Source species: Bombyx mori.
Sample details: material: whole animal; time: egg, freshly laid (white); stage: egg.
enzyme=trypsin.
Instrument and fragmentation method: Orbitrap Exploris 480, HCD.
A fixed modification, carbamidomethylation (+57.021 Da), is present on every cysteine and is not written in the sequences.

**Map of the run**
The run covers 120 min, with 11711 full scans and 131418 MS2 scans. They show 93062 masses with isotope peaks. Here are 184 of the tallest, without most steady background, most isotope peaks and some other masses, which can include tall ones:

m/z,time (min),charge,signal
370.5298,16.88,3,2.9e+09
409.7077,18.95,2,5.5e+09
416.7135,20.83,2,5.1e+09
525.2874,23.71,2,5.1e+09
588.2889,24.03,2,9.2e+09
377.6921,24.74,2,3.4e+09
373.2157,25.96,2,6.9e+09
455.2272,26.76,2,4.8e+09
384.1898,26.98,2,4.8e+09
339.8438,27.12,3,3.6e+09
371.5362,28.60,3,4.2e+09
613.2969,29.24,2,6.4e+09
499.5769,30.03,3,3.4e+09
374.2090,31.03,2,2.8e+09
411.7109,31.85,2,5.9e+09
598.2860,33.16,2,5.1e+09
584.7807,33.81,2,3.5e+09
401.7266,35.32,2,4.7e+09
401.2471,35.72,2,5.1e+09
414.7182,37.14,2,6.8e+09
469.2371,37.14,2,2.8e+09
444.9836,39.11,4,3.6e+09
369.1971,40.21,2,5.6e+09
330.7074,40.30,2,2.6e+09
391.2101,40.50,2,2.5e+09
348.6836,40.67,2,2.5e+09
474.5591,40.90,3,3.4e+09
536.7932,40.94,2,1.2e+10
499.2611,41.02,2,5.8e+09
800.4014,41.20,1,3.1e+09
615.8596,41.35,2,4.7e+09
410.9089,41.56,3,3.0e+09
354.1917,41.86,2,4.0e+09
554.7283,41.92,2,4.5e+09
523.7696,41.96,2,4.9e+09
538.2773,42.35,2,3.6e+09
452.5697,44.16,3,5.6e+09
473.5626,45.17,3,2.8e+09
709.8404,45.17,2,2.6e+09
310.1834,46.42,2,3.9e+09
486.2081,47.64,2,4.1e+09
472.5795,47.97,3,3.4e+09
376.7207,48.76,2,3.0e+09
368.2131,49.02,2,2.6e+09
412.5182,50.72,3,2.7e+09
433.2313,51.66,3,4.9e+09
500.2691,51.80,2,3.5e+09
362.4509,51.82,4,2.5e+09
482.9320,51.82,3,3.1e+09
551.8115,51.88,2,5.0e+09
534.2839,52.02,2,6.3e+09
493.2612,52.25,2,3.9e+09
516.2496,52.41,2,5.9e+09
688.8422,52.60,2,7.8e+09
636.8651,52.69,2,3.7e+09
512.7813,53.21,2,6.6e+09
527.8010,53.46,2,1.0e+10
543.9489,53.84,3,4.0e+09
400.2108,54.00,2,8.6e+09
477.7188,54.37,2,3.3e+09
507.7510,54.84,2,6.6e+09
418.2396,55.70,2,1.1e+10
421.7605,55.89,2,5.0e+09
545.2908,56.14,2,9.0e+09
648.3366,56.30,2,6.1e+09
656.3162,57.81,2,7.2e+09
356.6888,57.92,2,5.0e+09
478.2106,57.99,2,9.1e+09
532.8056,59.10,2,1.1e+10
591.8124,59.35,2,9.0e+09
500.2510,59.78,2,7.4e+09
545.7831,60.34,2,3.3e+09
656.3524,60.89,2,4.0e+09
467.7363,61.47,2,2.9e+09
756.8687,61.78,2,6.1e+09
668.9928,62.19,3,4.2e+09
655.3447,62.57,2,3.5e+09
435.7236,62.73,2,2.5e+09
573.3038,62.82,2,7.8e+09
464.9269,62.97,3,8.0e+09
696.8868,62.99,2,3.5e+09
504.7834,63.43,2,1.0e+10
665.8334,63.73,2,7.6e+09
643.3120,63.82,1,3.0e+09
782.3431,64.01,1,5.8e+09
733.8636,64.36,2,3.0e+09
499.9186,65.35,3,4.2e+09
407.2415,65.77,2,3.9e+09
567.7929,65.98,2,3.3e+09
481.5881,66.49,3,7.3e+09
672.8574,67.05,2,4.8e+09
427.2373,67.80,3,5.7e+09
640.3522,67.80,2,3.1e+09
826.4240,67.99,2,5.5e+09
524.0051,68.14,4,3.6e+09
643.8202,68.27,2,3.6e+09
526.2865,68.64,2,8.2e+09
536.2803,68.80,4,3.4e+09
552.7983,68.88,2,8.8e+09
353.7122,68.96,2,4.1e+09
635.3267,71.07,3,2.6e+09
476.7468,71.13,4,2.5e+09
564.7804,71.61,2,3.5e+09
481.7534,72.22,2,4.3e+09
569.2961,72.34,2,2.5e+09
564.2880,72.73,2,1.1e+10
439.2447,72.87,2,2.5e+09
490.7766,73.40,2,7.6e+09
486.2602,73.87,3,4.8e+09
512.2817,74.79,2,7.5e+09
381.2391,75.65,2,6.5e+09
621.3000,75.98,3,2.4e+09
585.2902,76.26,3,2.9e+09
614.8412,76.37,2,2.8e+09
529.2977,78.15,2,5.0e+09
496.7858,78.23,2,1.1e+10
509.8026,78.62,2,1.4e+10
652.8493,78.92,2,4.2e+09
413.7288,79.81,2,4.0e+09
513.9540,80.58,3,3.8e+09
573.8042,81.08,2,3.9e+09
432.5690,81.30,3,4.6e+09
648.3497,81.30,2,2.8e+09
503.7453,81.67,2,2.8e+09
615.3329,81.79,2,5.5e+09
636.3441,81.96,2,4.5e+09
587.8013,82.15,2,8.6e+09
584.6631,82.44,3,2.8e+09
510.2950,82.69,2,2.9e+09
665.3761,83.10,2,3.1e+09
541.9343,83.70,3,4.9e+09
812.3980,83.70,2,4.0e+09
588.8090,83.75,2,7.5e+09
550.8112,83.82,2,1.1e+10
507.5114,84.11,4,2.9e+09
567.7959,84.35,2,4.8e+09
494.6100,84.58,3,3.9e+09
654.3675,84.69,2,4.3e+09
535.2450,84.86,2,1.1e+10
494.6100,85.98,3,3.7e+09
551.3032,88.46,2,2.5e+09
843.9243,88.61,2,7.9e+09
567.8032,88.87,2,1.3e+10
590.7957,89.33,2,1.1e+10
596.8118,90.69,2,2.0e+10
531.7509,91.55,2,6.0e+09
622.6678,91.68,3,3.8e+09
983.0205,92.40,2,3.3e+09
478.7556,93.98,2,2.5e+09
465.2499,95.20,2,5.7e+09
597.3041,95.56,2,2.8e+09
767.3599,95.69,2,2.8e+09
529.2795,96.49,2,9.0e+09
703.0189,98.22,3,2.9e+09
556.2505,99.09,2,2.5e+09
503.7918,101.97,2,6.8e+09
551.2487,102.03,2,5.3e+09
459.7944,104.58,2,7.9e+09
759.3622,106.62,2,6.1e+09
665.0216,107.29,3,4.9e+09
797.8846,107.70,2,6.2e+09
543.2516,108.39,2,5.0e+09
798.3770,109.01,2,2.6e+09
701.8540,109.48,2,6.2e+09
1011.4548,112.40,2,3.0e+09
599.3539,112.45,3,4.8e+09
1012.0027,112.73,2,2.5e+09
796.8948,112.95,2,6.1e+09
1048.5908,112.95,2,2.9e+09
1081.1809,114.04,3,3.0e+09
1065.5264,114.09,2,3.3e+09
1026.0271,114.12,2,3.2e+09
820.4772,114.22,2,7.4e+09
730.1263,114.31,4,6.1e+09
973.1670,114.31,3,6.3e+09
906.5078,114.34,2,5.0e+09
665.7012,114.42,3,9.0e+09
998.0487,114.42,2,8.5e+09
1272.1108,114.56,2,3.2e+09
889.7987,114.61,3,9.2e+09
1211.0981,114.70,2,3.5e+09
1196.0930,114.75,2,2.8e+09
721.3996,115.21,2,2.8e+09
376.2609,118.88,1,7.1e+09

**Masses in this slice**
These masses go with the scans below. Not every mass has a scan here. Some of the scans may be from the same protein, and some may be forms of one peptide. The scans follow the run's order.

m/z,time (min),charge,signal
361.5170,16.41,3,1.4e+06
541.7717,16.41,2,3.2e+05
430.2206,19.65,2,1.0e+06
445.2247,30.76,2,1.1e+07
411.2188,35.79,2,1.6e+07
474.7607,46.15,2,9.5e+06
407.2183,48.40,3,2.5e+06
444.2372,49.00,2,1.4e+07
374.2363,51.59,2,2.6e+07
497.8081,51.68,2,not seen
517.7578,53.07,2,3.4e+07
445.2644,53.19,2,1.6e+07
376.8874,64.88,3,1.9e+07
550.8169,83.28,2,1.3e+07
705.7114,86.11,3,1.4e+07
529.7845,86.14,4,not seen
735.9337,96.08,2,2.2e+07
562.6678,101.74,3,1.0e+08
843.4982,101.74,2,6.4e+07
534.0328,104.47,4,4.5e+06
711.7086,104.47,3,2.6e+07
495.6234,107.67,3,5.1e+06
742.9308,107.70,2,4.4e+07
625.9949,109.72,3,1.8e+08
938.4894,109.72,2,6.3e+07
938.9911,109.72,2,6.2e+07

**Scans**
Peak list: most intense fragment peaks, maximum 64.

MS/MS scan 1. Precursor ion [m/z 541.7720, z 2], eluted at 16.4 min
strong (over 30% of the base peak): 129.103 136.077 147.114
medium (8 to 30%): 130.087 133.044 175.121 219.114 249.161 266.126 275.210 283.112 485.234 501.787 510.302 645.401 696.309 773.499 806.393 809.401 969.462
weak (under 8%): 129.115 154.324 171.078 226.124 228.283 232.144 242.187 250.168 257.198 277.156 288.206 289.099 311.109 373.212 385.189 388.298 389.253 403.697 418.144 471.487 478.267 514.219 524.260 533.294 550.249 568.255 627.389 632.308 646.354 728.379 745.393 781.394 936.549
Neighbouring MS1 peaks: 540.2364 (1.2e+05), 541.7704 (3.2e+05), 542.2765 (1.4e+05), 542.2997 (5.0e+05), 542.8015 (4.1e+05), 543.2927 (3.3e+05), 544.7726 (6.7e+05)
Assignments: 129.103 y1-H2O; 130.087 y1-NH3; 133.044 C(cam) immonium; 136.077 Y immonium; 147.114 y1; 249.161 a2; 257.198 y2-H2O; 275.210 y2; 277.156 b2; 389.253 y3; 403.697 y6^2+; 418.144 CQE internal; 485.234 y7^2+; 646.354 y5; 806.393 y6; 969.462 y7
Assignment: LYCQENKK
Chance of being right: 98%
Protein: MOSC domain-containing protein (692954, A0A8R2RB64)

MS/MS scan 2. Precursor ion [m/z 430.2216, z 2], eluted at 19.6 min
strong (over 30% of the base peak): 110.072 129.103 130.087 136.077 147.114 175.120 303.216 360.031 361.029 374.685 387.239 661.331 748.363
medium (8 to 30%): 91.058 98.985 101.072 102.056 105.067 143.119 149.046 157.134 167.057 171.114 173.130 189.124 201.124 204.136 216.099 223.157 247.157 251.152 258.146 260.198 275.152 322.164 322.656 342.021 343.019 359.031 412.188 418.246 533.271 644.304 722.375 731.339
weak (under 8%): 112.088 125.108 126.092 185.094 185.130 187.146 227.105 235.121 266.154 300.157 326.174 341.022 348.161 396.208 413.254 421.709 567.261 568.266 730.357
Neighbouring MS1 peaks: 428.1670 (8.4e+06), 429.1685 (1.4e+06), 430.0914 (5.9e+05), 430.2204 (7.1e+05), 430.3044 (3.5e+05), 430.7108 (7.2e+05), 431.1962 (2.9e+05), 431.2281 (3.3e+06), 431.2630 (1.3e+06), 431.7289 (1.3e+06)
Assignments: 102.056 E immonium; 110.072 H immonium; 129.103 y1-H2O; 130.087 y1-NH3; 136.077 Y immonium; 147.114 y1; 235.121 b2; 348.161 b6-H2O^2+; 421.709 prec-NH3^2+; 722.375 y6
Assignment: HPEVYSK
Chance of being right: 40%
Next best: HLM[+15.9949]SDLK, probability 10%
The evidence is split between these peptides.
Protein: AAA+ ATPase domain-containing protein (A0A8R2HQM3), if the peptide is right

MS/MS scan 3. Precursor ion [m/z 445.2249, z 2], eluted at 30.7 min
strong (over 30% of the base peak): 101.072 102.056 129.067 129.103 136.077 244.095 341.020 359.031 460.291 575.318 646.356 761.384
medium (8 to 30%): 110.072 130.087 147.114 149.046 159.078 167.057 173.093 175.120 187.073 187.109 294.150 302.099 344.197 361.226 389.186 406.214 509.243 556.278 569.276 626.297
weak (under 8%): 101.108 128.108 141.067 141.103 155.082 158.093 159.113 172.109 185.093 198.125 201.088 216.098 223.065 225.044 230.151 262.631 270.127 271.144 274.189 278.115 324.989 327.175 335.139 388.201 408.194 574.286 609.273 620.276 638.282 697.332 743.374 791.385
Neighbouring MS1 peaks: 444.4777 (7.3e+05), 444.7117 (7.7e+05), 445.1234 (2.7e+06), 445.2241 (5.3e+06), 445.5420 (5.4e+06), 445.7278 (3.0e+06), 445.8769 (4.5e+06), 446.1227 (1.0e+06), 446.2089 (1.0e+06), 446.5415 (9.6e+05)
Assignments: 101.072 a2; 129.067 b2; 158.093 y1-NH3; 159.078 AD-CO internal; 159.113 VS-CO internal; 175.120 y1; 187.073 AD internal; 187.109 VS internal; 216.098 a3; 244.095 b3; 274.189 y2; 302.099 DAD internal; 344.197 y3-NH3; 361.226 y3; 460.291 y4; 575.318 y5; 646.356 y6; 743.374 y7-H2O; 761.384 y7
Assignment: GADADVSVR
Chance of being right: 99%
Protein: AAA+ ATPase domain-containing protein (A0A8R2HQM3)
Likely interfering peptide: KYNYGAETNM[+15.9949]K (3+, m/z 445.54): 147.114 y1; 294.150 y2; 406.214 b3; 408.194 y3; 509.243 y4; 569.276 b4; 626.297 b5; 638.282 y5; 697.332 b6

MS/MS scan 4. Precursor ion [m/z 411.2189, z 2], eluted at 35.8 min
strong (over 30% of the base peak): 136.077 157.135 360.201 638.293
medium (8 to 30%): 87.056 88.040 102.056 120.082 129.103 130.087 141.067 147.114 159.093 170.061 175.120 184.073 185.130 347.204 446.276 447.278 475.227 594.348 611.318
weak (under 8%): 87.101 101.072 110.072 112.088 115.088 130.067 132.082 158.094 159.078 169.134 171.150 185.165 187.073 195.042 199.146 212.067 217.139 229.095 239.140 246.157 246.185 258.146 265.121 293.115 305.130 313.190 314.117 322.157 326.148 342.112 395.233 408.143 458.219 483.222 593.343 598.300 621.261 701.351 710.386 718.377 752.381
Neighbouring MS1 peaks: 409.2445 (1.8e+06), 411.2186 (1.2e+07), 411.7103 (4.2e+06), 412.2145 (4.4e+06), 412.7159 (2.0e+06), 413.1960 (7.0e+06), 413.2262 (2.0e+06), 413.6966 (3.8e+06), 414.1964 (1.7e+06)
Assignments: 87.056 a1; 112.088 R-NH3 immonium; 120.082 F immonium; 158.094 y1-NH3; 175.120 y1; 212.067 b2-NH3; 229.095 b2; 246.157 y2; 347.204 y3; 446.276 y4; 475.227 b4; 593.343 y5
Assignment: NNFVTAR
Chance of being right: 99%
Protein: MOSC domain-containing protein (692954, A0A8R2RB64)

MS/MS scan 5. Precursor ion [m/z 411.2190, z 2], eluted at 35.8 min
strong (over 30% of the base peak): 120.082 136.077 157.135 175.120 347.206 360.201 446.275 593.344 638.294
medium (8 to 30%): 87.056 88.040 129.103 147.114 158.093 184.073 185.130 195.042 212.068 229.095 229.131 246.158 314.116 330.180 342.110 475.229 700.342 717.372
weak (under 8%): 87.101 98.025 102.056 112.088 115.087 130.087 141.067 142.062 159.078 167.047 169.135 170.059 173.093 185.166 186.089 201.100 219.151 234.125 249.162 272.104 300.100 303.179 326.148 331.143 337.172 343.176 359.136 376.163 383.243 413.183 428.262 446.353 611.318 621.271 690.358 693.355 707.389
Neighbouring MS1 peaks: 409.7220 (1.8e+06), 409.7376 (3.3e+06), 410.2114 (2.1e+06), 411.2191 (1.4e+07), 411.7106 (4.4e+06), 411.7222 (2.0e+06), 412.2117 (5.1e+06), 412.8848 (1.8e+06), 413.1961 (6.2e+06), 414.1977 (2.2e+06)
Same precursor as scan 4 and at about the same time. Shared peaks include that scan's b2, b4, y1, y2, y3, y4 and y5.
Assignments: 87.056 a1; 112.088 R-NH3 immonium; 120.082 F immonium; 158.093 y1-NH3; 173.093 TA internal; 175.120 y1; 201.100 a2; 212.068 b2-NH3; 229.095 b2; 229.131 y2-NH3; 246.158 y2; 330.180 y3-NH3; 347.206 y3; 359.136 b3-NH3; 376.163 b3; 428.262 y4-H2O; 446.275 y4; 475.229 b4; 593.344 y5; 690.358 y6-NH3; 707.389 y6
Assignment: NNFVTAR
Chance of being right: 99%
Protein: MOSC domain-containing protein (692954, A0A8R2RB64)

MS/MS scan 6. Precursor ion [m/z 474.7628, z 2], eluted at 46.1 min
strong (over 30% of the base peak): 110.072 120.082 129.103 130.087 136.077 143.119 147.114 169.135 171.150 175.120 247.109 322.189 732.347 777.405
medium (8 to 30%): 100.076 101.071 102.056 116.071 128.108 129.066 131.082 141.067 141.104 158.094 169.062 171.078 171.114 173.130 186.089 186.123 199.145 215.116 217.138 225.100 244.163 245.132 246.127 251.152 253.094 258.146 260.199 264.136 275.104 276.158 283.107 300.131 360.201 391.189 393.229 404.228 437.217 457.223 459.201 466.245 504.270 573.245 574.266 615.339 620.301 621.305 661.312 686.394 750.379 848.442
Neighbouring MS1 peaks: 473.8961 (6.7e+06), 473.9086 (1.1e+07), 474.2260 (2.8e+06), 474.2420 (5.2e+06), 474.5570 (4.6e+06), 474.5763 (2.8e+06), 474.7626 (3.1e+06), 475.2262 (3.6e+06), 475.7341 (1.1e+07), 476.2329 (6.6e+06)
Assignments: 102.056 E immonium; 129.103 y1-H2O; 130.087 y1-NH3; 147.114 y1; 171.150 a2; 199.145 b2; 258.146 y2-H2O; 276.158 y2; 391.189 y3; 466.245 prec-NH3^2+; 504.270 y4; 750.379 y6
Assignment: VVM[+15.9949]VIDEK
Chance of being right: 90%
Protein: MOSC domain-containing protein (692954, A0A8R2RB64)

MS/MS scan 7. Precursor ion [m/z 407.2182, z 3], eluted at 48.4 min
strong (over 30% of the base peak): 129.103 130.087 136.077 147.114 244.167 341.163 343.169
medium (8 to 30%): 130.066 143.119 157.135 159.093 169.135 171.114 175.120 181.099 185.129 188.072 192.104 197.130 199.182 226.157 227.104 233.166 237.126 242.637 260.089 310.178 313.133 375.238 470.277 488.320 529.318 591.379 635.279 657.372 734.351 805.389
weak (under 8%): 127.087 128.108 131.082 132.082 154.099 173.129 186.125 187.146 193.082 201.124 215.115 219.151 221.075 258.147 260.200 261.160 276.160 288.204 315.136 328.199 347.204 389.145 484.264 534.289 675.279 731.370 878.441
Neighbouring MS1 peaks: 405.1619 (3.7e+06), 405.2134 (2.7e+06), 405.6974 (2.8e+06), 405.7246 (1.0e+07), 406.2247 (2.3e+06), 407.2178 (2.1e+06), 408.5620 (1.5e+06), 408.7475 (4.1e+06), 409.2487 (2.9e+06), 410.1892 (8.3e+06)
Assignments: 129.103 y1-H2O; 130.066 y2-NH3^2+; 130.087 y1-NH3; 147.114 y1; 258.147 y2-H2O; 276.160 y2; 470.277 b4
Assignment: DRVVM[+15.9949]VIDEK
Chance of being right: 25%
Protein: MOSC domain-containing protein (692954, A0A8R2RB64), if the peptide is right

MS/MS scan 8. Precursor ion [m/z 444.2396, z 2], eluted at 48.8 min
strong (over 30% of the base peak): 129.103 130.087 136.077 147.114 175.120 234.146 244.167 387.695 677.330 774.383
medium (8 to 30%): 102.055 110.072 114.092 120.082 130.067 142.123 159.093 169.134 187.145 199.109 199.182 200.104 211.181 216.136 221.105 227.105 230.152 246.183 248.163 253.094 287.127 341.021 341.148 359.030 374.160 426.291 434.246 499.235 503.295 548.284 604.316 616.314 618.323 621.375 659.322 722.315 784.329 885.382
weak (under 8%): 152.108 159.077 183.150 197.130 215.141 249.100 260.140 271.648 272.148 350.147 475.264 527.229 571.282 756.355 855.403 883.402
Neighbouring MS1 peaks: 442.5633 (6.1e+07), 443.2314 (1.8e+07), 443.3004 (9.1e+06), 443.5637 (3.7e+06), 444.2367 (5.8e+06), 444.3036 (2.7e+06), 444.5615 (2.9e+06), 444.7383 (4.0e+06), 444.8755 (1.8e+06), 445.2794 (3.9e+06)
Assignments: 102.055 E immonium; 129.103 y1-H2O; 130.087 y1-NH3; 147.114 y1; 159.093 W immonium; 183.150 a2; 230.152 y2-H2O; 248.163 y2; 341.148 PEN internal; 387.695 y6^2+; 434.246 y3; 527.229 PENW internal; 548.284 y4; 659.322 y5-H2O; 677.330 y5; 774.383 y6
Assignment: IPENWTK
Chance of being right: 90%
Protein: MOSC domain-containing protein (692954, A0A8R2RB64)

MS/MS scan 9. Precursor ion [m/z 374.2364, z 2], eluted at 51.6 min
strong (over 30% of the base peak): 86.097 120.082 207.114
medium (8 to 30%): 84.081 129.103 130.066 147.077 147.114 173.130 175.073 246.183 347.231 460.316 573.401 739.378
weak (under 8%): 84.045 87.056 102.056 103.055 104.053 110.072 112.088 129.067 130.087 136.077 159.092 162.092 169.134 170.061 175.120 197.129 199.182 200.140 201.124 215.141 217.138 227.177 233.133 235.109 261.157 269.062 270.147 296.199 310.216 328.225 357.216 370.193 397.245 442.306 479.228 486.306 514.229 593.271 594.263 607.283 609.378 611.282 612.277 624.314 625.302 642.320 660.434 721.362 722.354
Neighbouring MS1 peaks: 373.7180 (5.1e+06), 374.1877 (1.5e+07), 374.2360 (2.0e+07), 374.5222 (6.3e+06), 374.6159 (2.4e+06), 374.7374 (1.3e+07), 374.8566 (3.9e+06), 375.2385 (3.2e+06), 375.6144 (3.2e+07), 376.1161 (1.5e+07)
Assignments: 84.081 K-NH3 immonium; 86.097 L/I immonium; 129.103 y1-H2O; 130.087 y1-NH3; 147.077 a2; 147.114 y1; 175.073 b2; 246.183 y2; 270.147 b3-H2O; 310.216 ILT-H2O internal; 328.225 ILT internal; 347.231 y3; 442.306 y4-H2O; 460.316 y4; 573.401 y5; 660.434 y6
Assignment: SSILTVK
Chance of being right: 95%
Protein: MOSC domain-containing protein (692954, A0A8R2RB64)

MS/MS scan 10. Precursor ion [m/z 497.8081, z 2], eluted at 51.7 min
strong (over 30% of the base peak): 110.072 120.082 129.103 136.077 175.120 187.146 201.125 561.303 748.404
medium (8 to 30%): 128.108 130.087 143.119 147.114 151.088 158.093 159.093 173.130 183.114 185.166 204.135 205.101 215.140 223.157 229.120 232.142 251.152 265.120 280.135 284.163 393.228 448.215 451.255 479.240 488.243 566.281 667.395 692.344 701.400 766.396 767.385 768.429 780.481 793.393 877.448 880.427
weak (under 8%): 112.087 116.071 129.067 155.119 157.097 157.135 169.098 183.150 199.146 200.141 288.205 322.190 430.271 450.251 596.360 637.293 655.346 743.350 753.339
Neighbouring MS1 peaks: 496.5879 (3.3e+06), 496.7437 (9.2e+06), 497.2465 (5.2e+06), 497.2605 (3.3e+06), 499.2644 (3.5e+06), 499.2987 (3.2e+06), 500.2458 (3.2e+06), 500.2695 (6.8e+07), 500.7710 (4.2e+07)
Assignments: 110.072 H immonium; 129.103 y1-H2O; 130.087 y1-NH3; 147.114 y1; 187.146 a2; 204.135 y2; 215.140 b2; 596.360 y6; 667.395 y7; 780.481 y8
Assignment: TLLAHAIAGK
Chance of being right: 99%
Protein: AAA+ ATPase domain-containing protein (A0A8R2HQM3)

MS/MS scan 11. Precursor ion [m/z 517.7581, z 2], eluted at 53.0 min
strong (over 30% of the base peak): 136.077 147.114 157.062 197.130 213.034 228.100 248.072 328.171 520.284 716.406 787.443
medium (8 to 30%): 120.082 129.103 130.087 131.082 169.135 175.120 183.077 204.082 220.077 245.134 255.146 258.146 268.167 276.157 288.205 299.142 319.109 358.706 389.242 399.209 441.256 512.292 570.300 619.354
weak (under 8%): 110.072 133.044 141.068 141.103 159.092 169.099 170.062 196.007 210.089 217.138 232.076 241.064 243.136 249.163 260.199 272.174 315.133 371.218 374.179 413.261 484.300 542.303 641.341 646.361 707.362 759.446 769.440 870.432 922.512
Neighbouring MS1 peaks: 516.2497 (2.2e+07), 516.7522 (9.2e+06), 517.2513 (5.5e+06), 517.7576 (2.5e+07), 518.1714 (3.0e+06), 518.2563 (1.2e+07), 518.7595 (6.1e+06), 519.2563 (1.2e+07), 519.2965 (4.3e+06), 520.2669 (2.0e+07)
Assignments: 129.103 y1-H2O; 130.087 y1-NH3; 133.044 C(cam) immonium; 147.114 y1; 220.077 a2; 248.072 b2; 258.146 y2-H2O; 268.167 APV internal; 276.157 y2; 319.109 b3; 328.171 PVM internal; 358.706 y6^2+; 374.179 MLE internal; 389.242 y3; 399.209 APVM internal; 441.256 PVML internal; 520.284 y4; 570.300 PVMLE internal; 619.354 y5; 716.406 y6; 769.440 y7-H2O; 787.443 y7
Assignment: SCAPVMLEK
Chance of being right: 99%
Protein: MOSC domain-containing protein (692954, A0A8R2RB64)

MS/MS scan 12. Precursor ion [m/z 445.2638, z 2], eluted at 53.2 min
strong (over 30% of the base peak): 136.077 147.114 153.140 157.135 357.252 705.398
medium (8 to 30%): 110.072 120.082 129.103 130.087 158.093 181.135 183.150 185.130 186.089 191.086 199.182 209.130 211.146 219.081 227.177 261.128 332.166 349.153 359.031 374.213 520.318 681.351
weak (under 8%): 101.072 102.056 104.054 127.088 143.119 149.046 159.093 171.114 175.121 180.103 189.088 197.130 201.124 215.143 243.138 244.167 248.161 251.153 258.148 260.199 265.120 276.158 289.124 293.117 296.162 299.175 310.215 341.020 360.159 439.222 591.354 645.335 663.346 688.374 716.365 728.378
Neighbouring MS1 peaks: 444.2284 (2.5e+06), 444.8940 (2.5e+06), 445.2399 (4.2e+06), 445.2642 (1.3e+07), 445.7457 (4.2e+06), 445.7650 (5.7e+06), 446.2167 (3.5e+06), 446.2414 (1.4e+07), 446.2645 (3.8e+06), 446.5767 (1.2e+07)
Assignments: 129.103 y1-H2O; 130.087 y1-NH3; 136.077 Y immonium; 147.114 y1; 157.135 a2; 185.130 b2; 260.199 y2; 299.175 b3; 349.153 NAY internal; 357.252 y3; 374.213 YPI internal; 520.318 y4; 591.354 y5; 688.374 y6-NH3; 705.398 y6
Assignment: AINAYPIK
Chance of being right: 99%
Protein: MOSC domain-containing protein (692954, A0A8R2RB64)

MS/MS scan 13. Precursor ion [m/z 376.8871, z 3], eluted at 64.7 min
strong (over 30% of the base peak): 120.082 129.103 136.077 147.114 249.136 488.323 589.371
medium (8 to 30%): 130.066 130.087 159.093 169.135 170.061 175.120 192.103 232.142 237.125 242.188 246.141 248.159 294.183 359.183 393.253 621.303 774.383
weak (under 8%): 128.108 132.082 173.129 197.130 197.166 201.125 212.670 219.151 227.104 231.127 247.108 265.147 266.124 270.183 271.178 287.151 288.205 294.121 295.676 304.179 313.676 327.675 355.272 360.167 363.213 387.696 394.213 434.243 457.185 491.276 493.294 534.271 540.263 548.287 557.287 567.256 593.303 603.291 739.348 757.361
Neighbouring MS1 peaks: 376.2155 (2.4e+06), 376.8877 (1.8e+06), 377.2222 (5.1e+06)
Relative to scan 8, this peptide measures about 241.17 Da heavier. Recurring here: that scan's y1, y2, y3, y4, y6 and y6^2+.
Assignments: 129.103 y1-H2O; 130.087 y1-NH3; 147.114 y1; 159.093 W immonium; 169.135 b3-H2O^2+; 242.188 b2; 248.159 y2; 355.272 b3; 387.696 y6^2+; 434.243 y3; 548.287 y4; 757.361 y6-NH3; 774.383 y6
Assignment: IKIPENWTK
Chance of being right: 99%
Protein: MOSC domain-containing protein (692954, A0A8R2RB64)

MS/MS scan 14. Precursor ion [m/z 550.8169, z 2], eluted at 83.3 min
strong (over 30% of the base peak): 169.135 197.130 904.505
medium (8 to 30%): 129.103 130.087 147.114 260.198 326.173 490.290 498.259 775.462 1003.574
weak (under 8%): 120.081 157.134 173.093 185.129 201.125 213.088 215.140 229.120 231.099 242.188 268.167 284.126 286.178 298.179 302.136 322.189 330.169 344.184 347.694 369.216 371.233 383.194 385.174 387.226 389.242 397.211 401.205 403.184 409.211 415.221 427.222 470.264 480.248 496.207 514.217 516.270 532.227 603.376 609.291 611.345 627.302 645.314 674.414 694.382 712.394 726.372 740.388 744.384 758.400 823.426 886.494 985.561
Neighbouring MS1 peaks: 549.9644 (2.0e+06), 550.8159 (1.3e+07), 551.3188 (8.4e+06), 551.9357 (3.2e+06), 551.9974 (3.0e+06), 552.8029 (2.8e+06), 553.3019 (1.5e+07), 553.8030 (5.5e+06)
Assignments: 129.103 y1-H2O; 130.087 y1-NH3; 147.114 y1; 157.134 AI-CO internal; 169.135 a2; 173.093 TA internal; 185.129 AI internal; 197.130 b2; 201.125 VE-CO internal; 213.088 ET-H2O internal; 215.140 IT internal; 229.120 VE internal; 231.099 ET internal; 242.188 y2-H2O; 260.198 y2; 268.167 TAI-H2O internal; 284.126 ETA-H2O internal; 286.178 TAI internal; 298.179 a3; 302.136 ETA internal; 326.173 b3; 330.169 VET internal; 344.184 ITE internal; 371.233 y3-H2O; 387.226 TAIT internal; 389.242 y3; 401.205 VETA internal; 409.211 b4-H2O; 415.221 ETAI internal; 427.222 b4; 470.264 a5; 480.248 b5-H2O; 490.290 y4; 498.259 b5; 603.376 y5; 611.345 b6; 674.414 y6; 694.382 b7-H2O; 712.394 b7; 775.462 y7; 823.426 b8-H2O; 886.494 y8-H2O; 904.505 y8; 985.561 y9-H2O; 1003.574 y9
Assignment: PVETAITEIK
Chance of being right: 99%
Protein: Perilipin (692833, Q2F665)

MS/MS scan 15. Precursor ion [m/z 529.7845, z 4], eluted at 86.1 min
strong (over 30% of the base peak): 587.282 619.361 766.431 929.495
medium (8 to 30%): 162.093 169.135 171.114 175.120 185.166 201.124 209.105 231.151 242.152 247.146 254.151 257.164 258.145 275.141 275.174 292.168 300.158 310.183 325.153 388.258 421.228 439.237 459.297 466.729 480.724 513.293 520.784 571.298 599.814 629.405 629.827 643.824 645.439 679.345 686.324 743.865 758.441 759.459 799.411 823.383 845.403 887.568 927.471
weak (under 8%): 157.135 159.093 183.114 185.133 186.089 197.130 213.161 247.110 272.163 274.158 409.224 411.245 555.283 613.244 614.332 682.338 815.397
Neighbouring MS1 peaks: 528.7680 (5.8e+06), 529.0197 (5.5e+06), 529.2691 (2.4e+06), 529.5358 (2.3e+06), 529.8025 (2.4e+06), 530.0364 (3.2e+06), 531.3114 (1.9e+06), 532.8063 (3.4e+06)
Assignments: 209.105 b2; 242.152 VAA internal; 257.164 y2-H2O; 258.145 y2-NH3; 275.174 y2; 300.158 AEV internal; 388.258 y3; 459.297 y4; 480.724 b8^2+; 587.282 b10^2+; 613.244 b5; 629.405 y6; 643.824 b11^2+; 679.345 b12^2+; 743.865 b13^2+; 758.441 y7; 823.383 b7
Assignment: HAQM[+15.9949]EPLHVNLAEVAALQK as its M+1 isotope
Chance of being right: 98%
Protein: MOSC domain-containing protein (692954, A0A8R2RB64)

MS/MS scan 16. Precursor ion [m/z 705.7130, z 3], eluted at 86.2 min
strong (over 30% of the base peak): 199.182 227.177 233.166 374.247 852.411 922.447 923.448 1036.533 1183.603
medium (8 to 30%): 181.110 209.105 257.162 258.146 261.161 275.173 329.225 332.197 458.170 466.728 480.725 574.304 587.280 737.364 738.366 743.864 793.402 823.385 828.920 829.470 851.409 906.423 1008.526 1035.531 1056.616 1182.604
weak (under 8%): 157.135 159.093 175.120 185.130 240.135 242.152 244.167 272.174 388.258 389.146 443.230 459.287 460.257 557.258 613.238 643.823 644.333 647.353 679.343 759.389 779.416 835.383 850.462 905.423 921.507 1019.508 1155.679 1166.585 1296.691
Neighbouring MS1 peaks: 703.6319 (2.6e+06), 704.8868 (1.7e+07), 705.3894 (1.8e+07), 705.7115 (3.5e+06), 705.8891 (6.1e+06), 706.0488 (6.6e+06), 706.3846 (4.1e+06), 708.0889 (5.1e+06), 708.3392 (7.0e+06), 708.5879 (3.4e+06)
Assignments: 181.110 a2; 209.105 b2; 257.162 y2-H2O; 258.146 y2-NH3; 275.173 y2; 388.258 y3; 480.725 b8^2+; 587.280 b10^2+; 613.238 b5; 643.823 b11^2+; 679.343 b12^2+; 743.864 b13^2+; 759.389 b7-CH4SO; 793.402 b14^2+; 823.385 b7; 828.920 b15^2+; 1056.616 y10; 1155.679 y11
Assignment: HAQM[+15.9949]EPLHVNLAEVAALQK
Chance of being right: 99%
Protein: MOSC domain-containing protein (692954, A0A8R2RB64)
Likely interfering peptide: ILFIANYNQNAK (2+, m/z 704.89): 227.177 b2; 332.197 y3; 374.247 b3; 460.257 y4; 737.364 y6; 851.409 y7; 922.447 y8; 1035.531 y9; 1182.604 y10

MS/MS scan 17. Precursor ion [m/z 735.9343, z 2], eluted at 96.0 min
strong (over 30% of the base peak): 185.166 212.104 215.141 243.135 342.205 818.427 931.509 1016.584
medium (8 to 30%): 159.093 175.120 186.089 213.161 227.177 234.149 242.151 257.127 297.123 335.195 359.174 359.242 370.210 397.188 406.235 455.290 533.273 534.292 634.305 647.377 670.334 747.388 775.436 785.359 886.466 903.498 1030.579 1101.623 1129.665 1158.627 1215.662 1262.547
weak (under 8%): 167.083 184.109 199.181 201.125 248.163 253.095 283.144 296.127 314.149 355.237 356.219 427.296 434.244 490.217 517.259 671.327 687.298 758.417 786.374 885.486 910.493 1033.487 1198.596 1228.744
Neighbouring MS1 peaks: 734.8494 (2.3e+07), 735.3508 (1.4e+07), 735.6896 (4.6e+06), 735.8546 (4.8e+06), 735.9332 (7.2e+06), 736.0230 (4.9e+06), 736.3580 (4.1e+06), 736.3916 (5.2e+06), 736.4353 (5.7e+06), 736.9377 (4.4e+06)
Assignments: 185.166 VL-CO internal; 199.181 LL-CO internal; 213.161 VL internal; 215.141 a2; 227.177 LL internal; 234.149 y2; 242.151 LQ internal; 243.135 b2; 335.195 y3; 342.205 b3; 355.237 LLQ internal; 370.210 LQQ internal; 406.235 y4; 427.296 a4; 455.290 b4; 534.292 y5; 647.377 y6; 758.417 y7-NH3; 775.436 y7; 885.486 y8-H2O; 886.466 y8-NH3; 903.498 y8; 1016.584 y9; 1129.665 y10; 1228.744 y11
Assignment: LEVLLQQLQATSK
Chance of being right: 99%
Protein: Perilipin (692833, Q2F665)
Likely interfering peptide: AGQGGAVLALCDALR (2+, m/z 736.40): 175.120 y1; 257.127 b3; 314.149 b4; 359.242 y3; 634.305 y5; 747.388 y6; 818.427 y7; 931.509 y8; 1030.579 y9; 1101.623 y10; 1215.662 y12

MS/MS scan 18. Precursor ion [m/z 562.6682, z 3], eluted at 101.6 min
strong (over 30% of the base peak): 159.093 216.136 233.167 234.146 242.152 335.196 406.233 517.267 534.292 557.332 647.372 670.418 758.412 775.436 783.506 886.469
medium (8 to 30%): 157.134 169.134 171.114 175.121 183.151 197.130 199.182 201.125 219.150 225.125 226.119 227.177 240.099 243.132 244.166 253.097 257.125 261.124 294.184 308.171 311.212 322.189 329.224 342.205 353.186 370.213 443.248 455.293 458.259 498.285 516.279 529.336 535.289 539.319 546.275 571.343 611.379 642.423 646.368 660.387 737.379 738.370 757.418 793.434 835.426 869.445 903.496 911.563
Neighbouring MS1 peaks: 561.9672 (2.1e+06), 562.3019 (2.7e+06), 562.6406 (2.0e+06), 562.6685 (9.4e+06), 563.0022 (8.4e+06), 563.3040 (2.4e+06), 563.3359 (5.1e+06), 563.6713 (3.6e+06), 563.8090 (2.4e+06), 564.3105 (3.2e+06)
Compared with scan 17, this peptide measures about 215.13 Da heavier. Shared peaks include scan 17's y2, y3, y4, y5, y6, y7 and y8. Moved by the same mass: that scan's b2 to 458.259 (b4 here), b3 to 557.332 (b5 here), b4 to 670.418 (b6 here).
Assignments: 159.093 y3-H2O^2+; 199.182 LL-CO internal; 216.136 b2; 227.177 LL internal; 234.146 y2; 242.152 LQ internal; 257.125 QQ internal; 311.212 b3-H2O; 329.224 b3; 335.196 y3; 342.205 LEV internal; 370.213 LQQ internal; 406.233 y4; 443.248 y8-H2O^2+; 455.293 LEVL internal; 458.259 b4; 516.279 y5-H2O; 517.267 y5-NH3; 529.336 a5; 534.292 y5; 539.319 b5-H2O; 557.332 b5; 642.423 a6; 647.372 y6; 670.418 b6; 757.418 y7-H2O; 758.412 y7-NH3; 775.436 y7; 783.506 b7; 886.469 y8-NH3; 903.496 y8; 911.563 b8
Assignment: SKLEVLLQQLQATSK
Chance of being right: 99%
Protein: Perilipin (692833, Q2F665)

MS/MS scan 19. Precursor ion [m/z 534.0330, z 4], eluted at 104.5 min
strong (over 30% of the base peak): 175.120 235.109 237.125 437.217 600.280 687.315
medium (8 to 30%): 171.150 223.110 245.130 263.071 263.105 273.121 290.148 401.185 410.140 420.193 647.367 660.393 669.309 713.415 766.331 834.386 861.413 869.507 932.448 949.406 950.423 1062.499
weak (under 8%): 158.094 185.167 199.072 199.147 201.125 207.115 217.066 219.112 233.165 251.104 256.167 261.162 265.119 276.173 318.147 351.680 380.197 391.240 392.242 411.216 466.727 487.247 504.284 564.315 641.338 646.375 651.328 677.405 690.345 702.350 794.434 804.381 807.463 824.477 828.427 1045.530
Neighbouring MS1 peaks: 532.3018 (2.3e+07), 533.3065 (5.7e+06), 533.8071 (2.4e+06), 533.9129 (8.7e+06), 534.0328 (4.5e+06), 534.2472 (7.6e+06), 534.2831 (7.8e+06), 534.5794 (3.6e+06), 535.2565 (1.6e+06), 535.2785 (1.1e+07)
Assignments: 237.125 a2; 265.119 b2; 466.727 y8^2+; 690.345 y5; 804.381 y6; 828.427 b7; 861.413 y7; 932.448 y8; 1045.530 y9
Assignment: TYLEHLAIFLAGNEEREK
Chance of being right: 90%
Protein: Perilipin (692833, Q2F665)

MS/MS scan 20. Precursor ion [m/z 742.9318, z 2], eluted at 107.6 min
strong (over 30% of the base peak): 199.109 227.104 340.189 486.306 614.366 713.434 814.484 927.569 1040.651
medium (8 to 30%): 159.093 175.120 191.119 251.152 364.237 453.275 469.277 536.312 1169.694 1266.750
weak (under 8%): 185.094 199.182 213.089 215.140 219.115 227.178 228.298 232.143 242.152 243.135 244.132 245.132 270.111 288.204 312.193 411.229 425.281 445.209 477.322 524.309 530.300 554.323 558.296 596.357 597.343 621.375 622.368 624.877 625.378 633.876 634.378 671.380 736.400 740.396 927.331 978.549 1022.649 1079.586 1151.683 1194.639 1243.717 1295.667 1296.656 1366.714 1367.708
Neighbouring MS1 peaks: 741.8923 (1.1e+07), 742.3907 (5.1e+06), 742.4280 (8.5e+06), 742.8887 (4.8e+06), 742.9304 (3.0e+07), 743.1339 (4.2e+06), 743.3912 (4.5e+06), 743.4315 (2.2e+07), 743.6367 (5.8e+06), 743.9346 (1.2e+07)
Assignments: 175.120 y1; 191.119 a2; 199.109 PT internal; 199.182 LL-CO internal; 215.140 LT internal; 219.115 b2; 227.104 PE internal; 227.178 LL internal; 243.135 EL internal; 245.132 FP internal; 288.204 y2; 312.193 PTI internal; 340.189 PEL internal; 445.209 b4; 453.275 PELL internal; 469.277 y4-NH3; 486.306 y4; 530.300 a5; 554.323 PELLT internal; 558.296 b5; 596.357 y5-H2O; 597.343 y5-NH3; 614.366 y5; 624.877 y11-H2O^2+; 625.378 y11-H2O^2+ iso1; 633.876 y11^2+; 671.380 b6; 713.434 y6; 814.484 y7; 927.569 y8; 1022.649 y9-H2O; 1040.651 y9; 1079.586 b10-NH3; 1151.683 y10-H2O; 1169.694 y10; 1266.750 y11
Assignment: AFPELLTVQPTIR
Chance of being right: 99%
Protein: MOSC domain-containing protein (692954, A0A8R2RB64)

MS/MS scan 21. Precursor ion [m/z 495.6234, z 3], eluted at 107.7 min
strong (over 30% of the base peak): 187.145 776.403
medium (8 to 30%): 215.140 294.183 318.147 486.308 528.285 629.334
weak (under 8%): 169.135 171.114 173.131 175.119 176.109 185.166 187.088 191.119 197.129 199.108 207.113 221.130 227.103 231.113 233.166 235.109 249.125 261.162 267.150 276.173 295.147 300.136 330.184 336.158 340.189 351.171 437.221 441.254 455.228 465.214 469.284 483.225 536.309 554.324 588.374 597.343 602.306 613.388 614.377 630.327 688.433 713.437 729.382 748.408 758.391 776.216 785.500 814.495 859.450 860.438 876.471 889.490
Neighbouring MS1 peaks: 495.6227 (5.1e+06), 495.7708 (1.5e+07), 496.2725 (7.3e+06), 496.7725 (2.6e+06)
Same neutral mass as scan 20, at another charge and at about the same time. The peaks in common include scan 20's y1, y4 and y6.
Assignments: 175.119 y1; 191.119 a2; 469.284 y4-NH3; 486.308 y4; 597.343 y5-NH3; 713.437 y6
Assignment: AFPELLTVQPTIR
Chance of being right: 90%
Protein: MOSC domain-containing protein (692954, A0A8R2RB64)

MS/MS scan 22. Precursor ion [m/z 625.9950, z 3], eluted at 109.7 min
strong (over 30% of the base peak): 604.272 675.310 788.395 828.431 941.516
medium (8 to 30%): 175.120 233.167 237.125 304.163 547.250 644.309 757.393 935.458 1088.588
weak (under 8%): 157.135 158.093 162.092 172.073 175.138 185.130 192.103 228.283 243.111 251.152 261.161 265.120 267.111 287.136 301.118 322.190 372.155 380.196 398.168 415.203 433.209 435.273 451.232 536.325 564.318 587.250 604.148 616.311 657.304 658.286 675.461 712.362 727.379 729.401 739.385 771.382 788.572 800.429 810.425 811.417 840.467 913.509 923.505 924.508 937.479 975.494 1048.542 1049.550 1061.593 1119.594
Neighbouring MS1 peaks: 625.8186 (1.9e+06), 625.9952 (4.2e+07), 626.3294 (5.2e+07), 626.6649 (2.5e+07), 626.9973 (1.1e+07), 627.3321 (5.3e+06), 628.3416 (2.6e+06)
Relative to scan 19, this peptide measures about 257.14 Da lighter. Recurring here: scan 19's b2 and b7. Moved by the same mass: that scan's y5 to 433.209 (y3 here), y6 to 547.250 (y4 here), y7 to 604.272 (y5 here), y8 to 675.310 (y6 here), y9 to 788.395 (y7 here).
Assignments: 157.135 LA-CO internal; 158.093 y1-NH3; 172.073 GN internal; 175.120 y1; 185.130 LA internal; 233.167 IF-CO internal; 237.125 a2; 243.111 AGN internal; 251.152 HL internal; 261.161 IF internal; 265.120 b2; 267.111 EH internal; 287.136 y2-NH3; 301.118 GNE internal; 304.163 y2; 322.190 HLA internal; 372.155 AGNE internal; 380.196 LEH internal; 433.209 y3; 435.273 HLAI internal; 451.232 EHLA internal; 547.250 y4; 587.250 y5-NH3; 604.272 y5; 616.311 a5; 644.309 b5; 657.304 y6-H2O; 658.286 y6-NH3; 675.310 y6; 729.401 a6; 739.385 b6-H2O; 757.393 b6; 788.395 y7; 810.425 b7-H2O; 828.431 b7; 923.505 b8-H2O; 924.508 b8-H2O iso1; 935.458 y8; 941.516 b8; 1048.542 y9; 1049.550 y9 iso1; 1088.588 b9; 1119.594 y10
Assignment: TYLEHLAIFLAGNEER
Chance of being right: 99%
Protein: Perilipin (692833, Q2F665)

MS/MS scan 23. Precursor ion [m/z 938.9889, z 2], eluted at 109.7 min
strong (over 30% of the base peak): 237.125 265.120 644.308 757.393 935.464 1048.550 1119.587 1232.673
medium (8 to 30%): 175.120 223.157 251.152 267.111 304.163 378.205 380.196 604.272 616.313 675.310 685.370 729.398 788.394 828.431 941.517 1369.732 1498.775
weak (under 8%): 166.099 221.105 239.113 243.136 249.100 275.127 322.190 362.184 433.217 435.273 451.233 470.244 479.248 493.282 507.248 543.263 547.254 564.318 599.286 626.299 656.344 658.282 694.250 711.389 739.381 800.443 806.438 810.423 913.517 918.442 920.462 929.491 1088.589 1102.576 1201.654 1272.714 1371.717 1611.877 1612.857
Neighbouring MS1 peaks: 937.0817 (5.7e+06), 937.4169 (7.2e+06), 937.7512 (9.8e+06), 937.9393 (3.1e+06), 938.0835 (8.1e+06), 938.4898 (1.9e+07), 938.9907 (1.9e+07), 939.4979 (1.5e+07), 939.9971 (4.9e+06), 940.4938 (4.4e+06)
Assignments: 175.120 y1; 223.157 HL-CO internal; 237.125 a2; 239.113 EH-CO internal; 243.136 LE internal; 249.100 EH-H2O internal; 251.152 HL internal; 265.120 b2; 267.111 EH internal; 304.163 y2; 322.190 HLA internal; 362.184 LEH-H2O internal; 378.205 b3; 380.196 LEH internal; 435.273 HLAI internal; 451.233 EHLA internal; 493.282 LEHL internal; 507.248 b4; 543.263 YLEH internal; 547.254 y4; 604.272 y5; 616.313 a5; 626.299 b5-H2O; 644.308 b5; 658.282 y6-NH3; 675.310 y6; 685.370 y12^2+; 729.398 a6; 739.381 b6-H2O; 757.393 b6; 788.394 y7; 806.438 y14^2+; 810.423 b7-H2O; 828.431 b7; 913.517 a8; 918.442 y8-NH3; 929.491 prec-H2O^2+; 935.464 y8; 941.517 b8; 1048.550 y9; 1088.589 b9; 1119.587 y10; 1232.673 y11; 1272.714 b11; 1369.732 y12; 1498.775 y13
Assignment: TYLEHLAIFLAGNEER as its M+1 isotope
Chance of being right: 99%
Protein: Perilipin (692833, Q2F665)

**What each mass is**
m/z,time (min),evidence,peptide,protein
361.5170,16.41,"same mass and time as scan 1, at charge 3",LYCQENKK,MOSC domain-containing protein (A0A8R2RB64)
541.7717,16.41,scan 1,LYCQENKK,MOSC domain-containing protein (A0A8R2RB64)
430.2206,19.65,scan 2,HPEVYSK (only a guess),"AAA+ ATPase domain-containing protein (A0A8R2HQM3), if the peptide is right"
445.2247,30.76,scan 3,GADADVSVR,AAA+ ATPase domain-containing protein (A0A8R2HQM3)
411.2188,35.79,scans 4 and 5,NNFVTAR,MOSC domain-containing protein (A0A8R2RB64)
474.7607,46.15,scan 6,VVM[+15.9949]VIDEK,MOSC domain-containing protein (A0A8R2RB64)
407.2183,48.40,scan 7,DRVVM[+15.9949]VIDEK (only a guess),"MOSC domain-containing protein (A0A8R2RB64), if the peptide is right"
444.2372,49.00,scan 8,IPENWTK,MOSC domain-containing protein (A0A8R2RB64)
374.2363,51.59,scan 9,SSILTVK,MOSC domain-containing protein (A0A8R2RB64)
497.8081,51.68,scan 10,TLLAHAIAGK,AAA+ ATPase domain-containing protein (A0A8R2HQM3)
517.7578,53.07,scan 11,SCAPVMLEK,MOSC domain-containing protein (A0A8R2RB64)
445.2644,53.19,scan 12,AINAYPIK,MOSC domain-containing protein (A0A8R2RB64)
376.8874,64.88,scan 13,IKIPENWTK,MOSC domain-containing protein (A0A8R2RB64)
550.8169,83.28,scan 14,PVETAITEIK,Perilipin (Q2F665)
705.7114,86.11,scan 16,HAQM[+15.9949]EPLHVNLAEVAALQK,MOSC domain-containing protein (A0A8R2RB64)
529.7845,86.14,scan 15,HAQM[+15.9949]EPLHVNLAEVAALQK as its M+1 isotope,MOSC domain-containing protein (A0A8R2RB64)
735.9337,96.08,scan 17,LEVLLQQLQATSK,Perilipin (Q2F665)
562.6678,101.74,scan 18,SKLEVLLQQLQATSK,Perilipin (Q2F665)
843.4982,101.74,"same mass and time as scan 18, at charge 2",SKLEVLLQQLQATSK,Perilipin (Q2F665)
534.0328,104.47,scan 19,TYLEHLAIFLAGNEEREK,Perilipin (Q2F665)
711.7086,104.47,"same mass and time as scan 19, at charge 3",TYLEHLAIFLAGNEEREK,Perilipin (Q2F665)
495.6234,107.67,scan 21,AFPELLTVQPTIR,MOSC domain-containing protein (A0A8R2RB64)
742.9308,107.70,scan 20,AFPELLTVQPTIR,MOSC domain-containing protein (A0A8R2RB64)
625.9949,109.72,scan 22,TYLEHLAIFLAGNEER,Perilipin (Q2F665)
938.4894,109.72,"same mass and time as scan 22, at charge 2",TYLEHLAIFLAGNEER,Perilipin (Q2F665)
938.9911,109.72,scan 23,TYLEHLAIFLAGNEER as its M+1 isotope,Perilipin (Q2F665)

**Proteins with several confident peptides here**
- Scans 1, 4, 5, 6, 8, 9, 11, 12, 13, 15, 16, 20 and 21: 10 peptides of MOSC domain-containing protein (692954, A0A8R2RB64). These scans cover residues 30-46, 52-68 and 85-138 of its 338 residues. Scan 7 may belong here too.
- Scans 3 and 10: 2 peptides of AAA+ ATPase domain-containing protein (A0A8R2HQM3). These scans cover residues 256-265 and 802-810 of its 864 residues. Scan 2 may belong here too.
- Scans 14, 17, 18, 19, 22 and 23: 5 peptides of Perilipin (692833, Q2F665). These scans cover residues 308-317 and 321-353 of its 373 residues.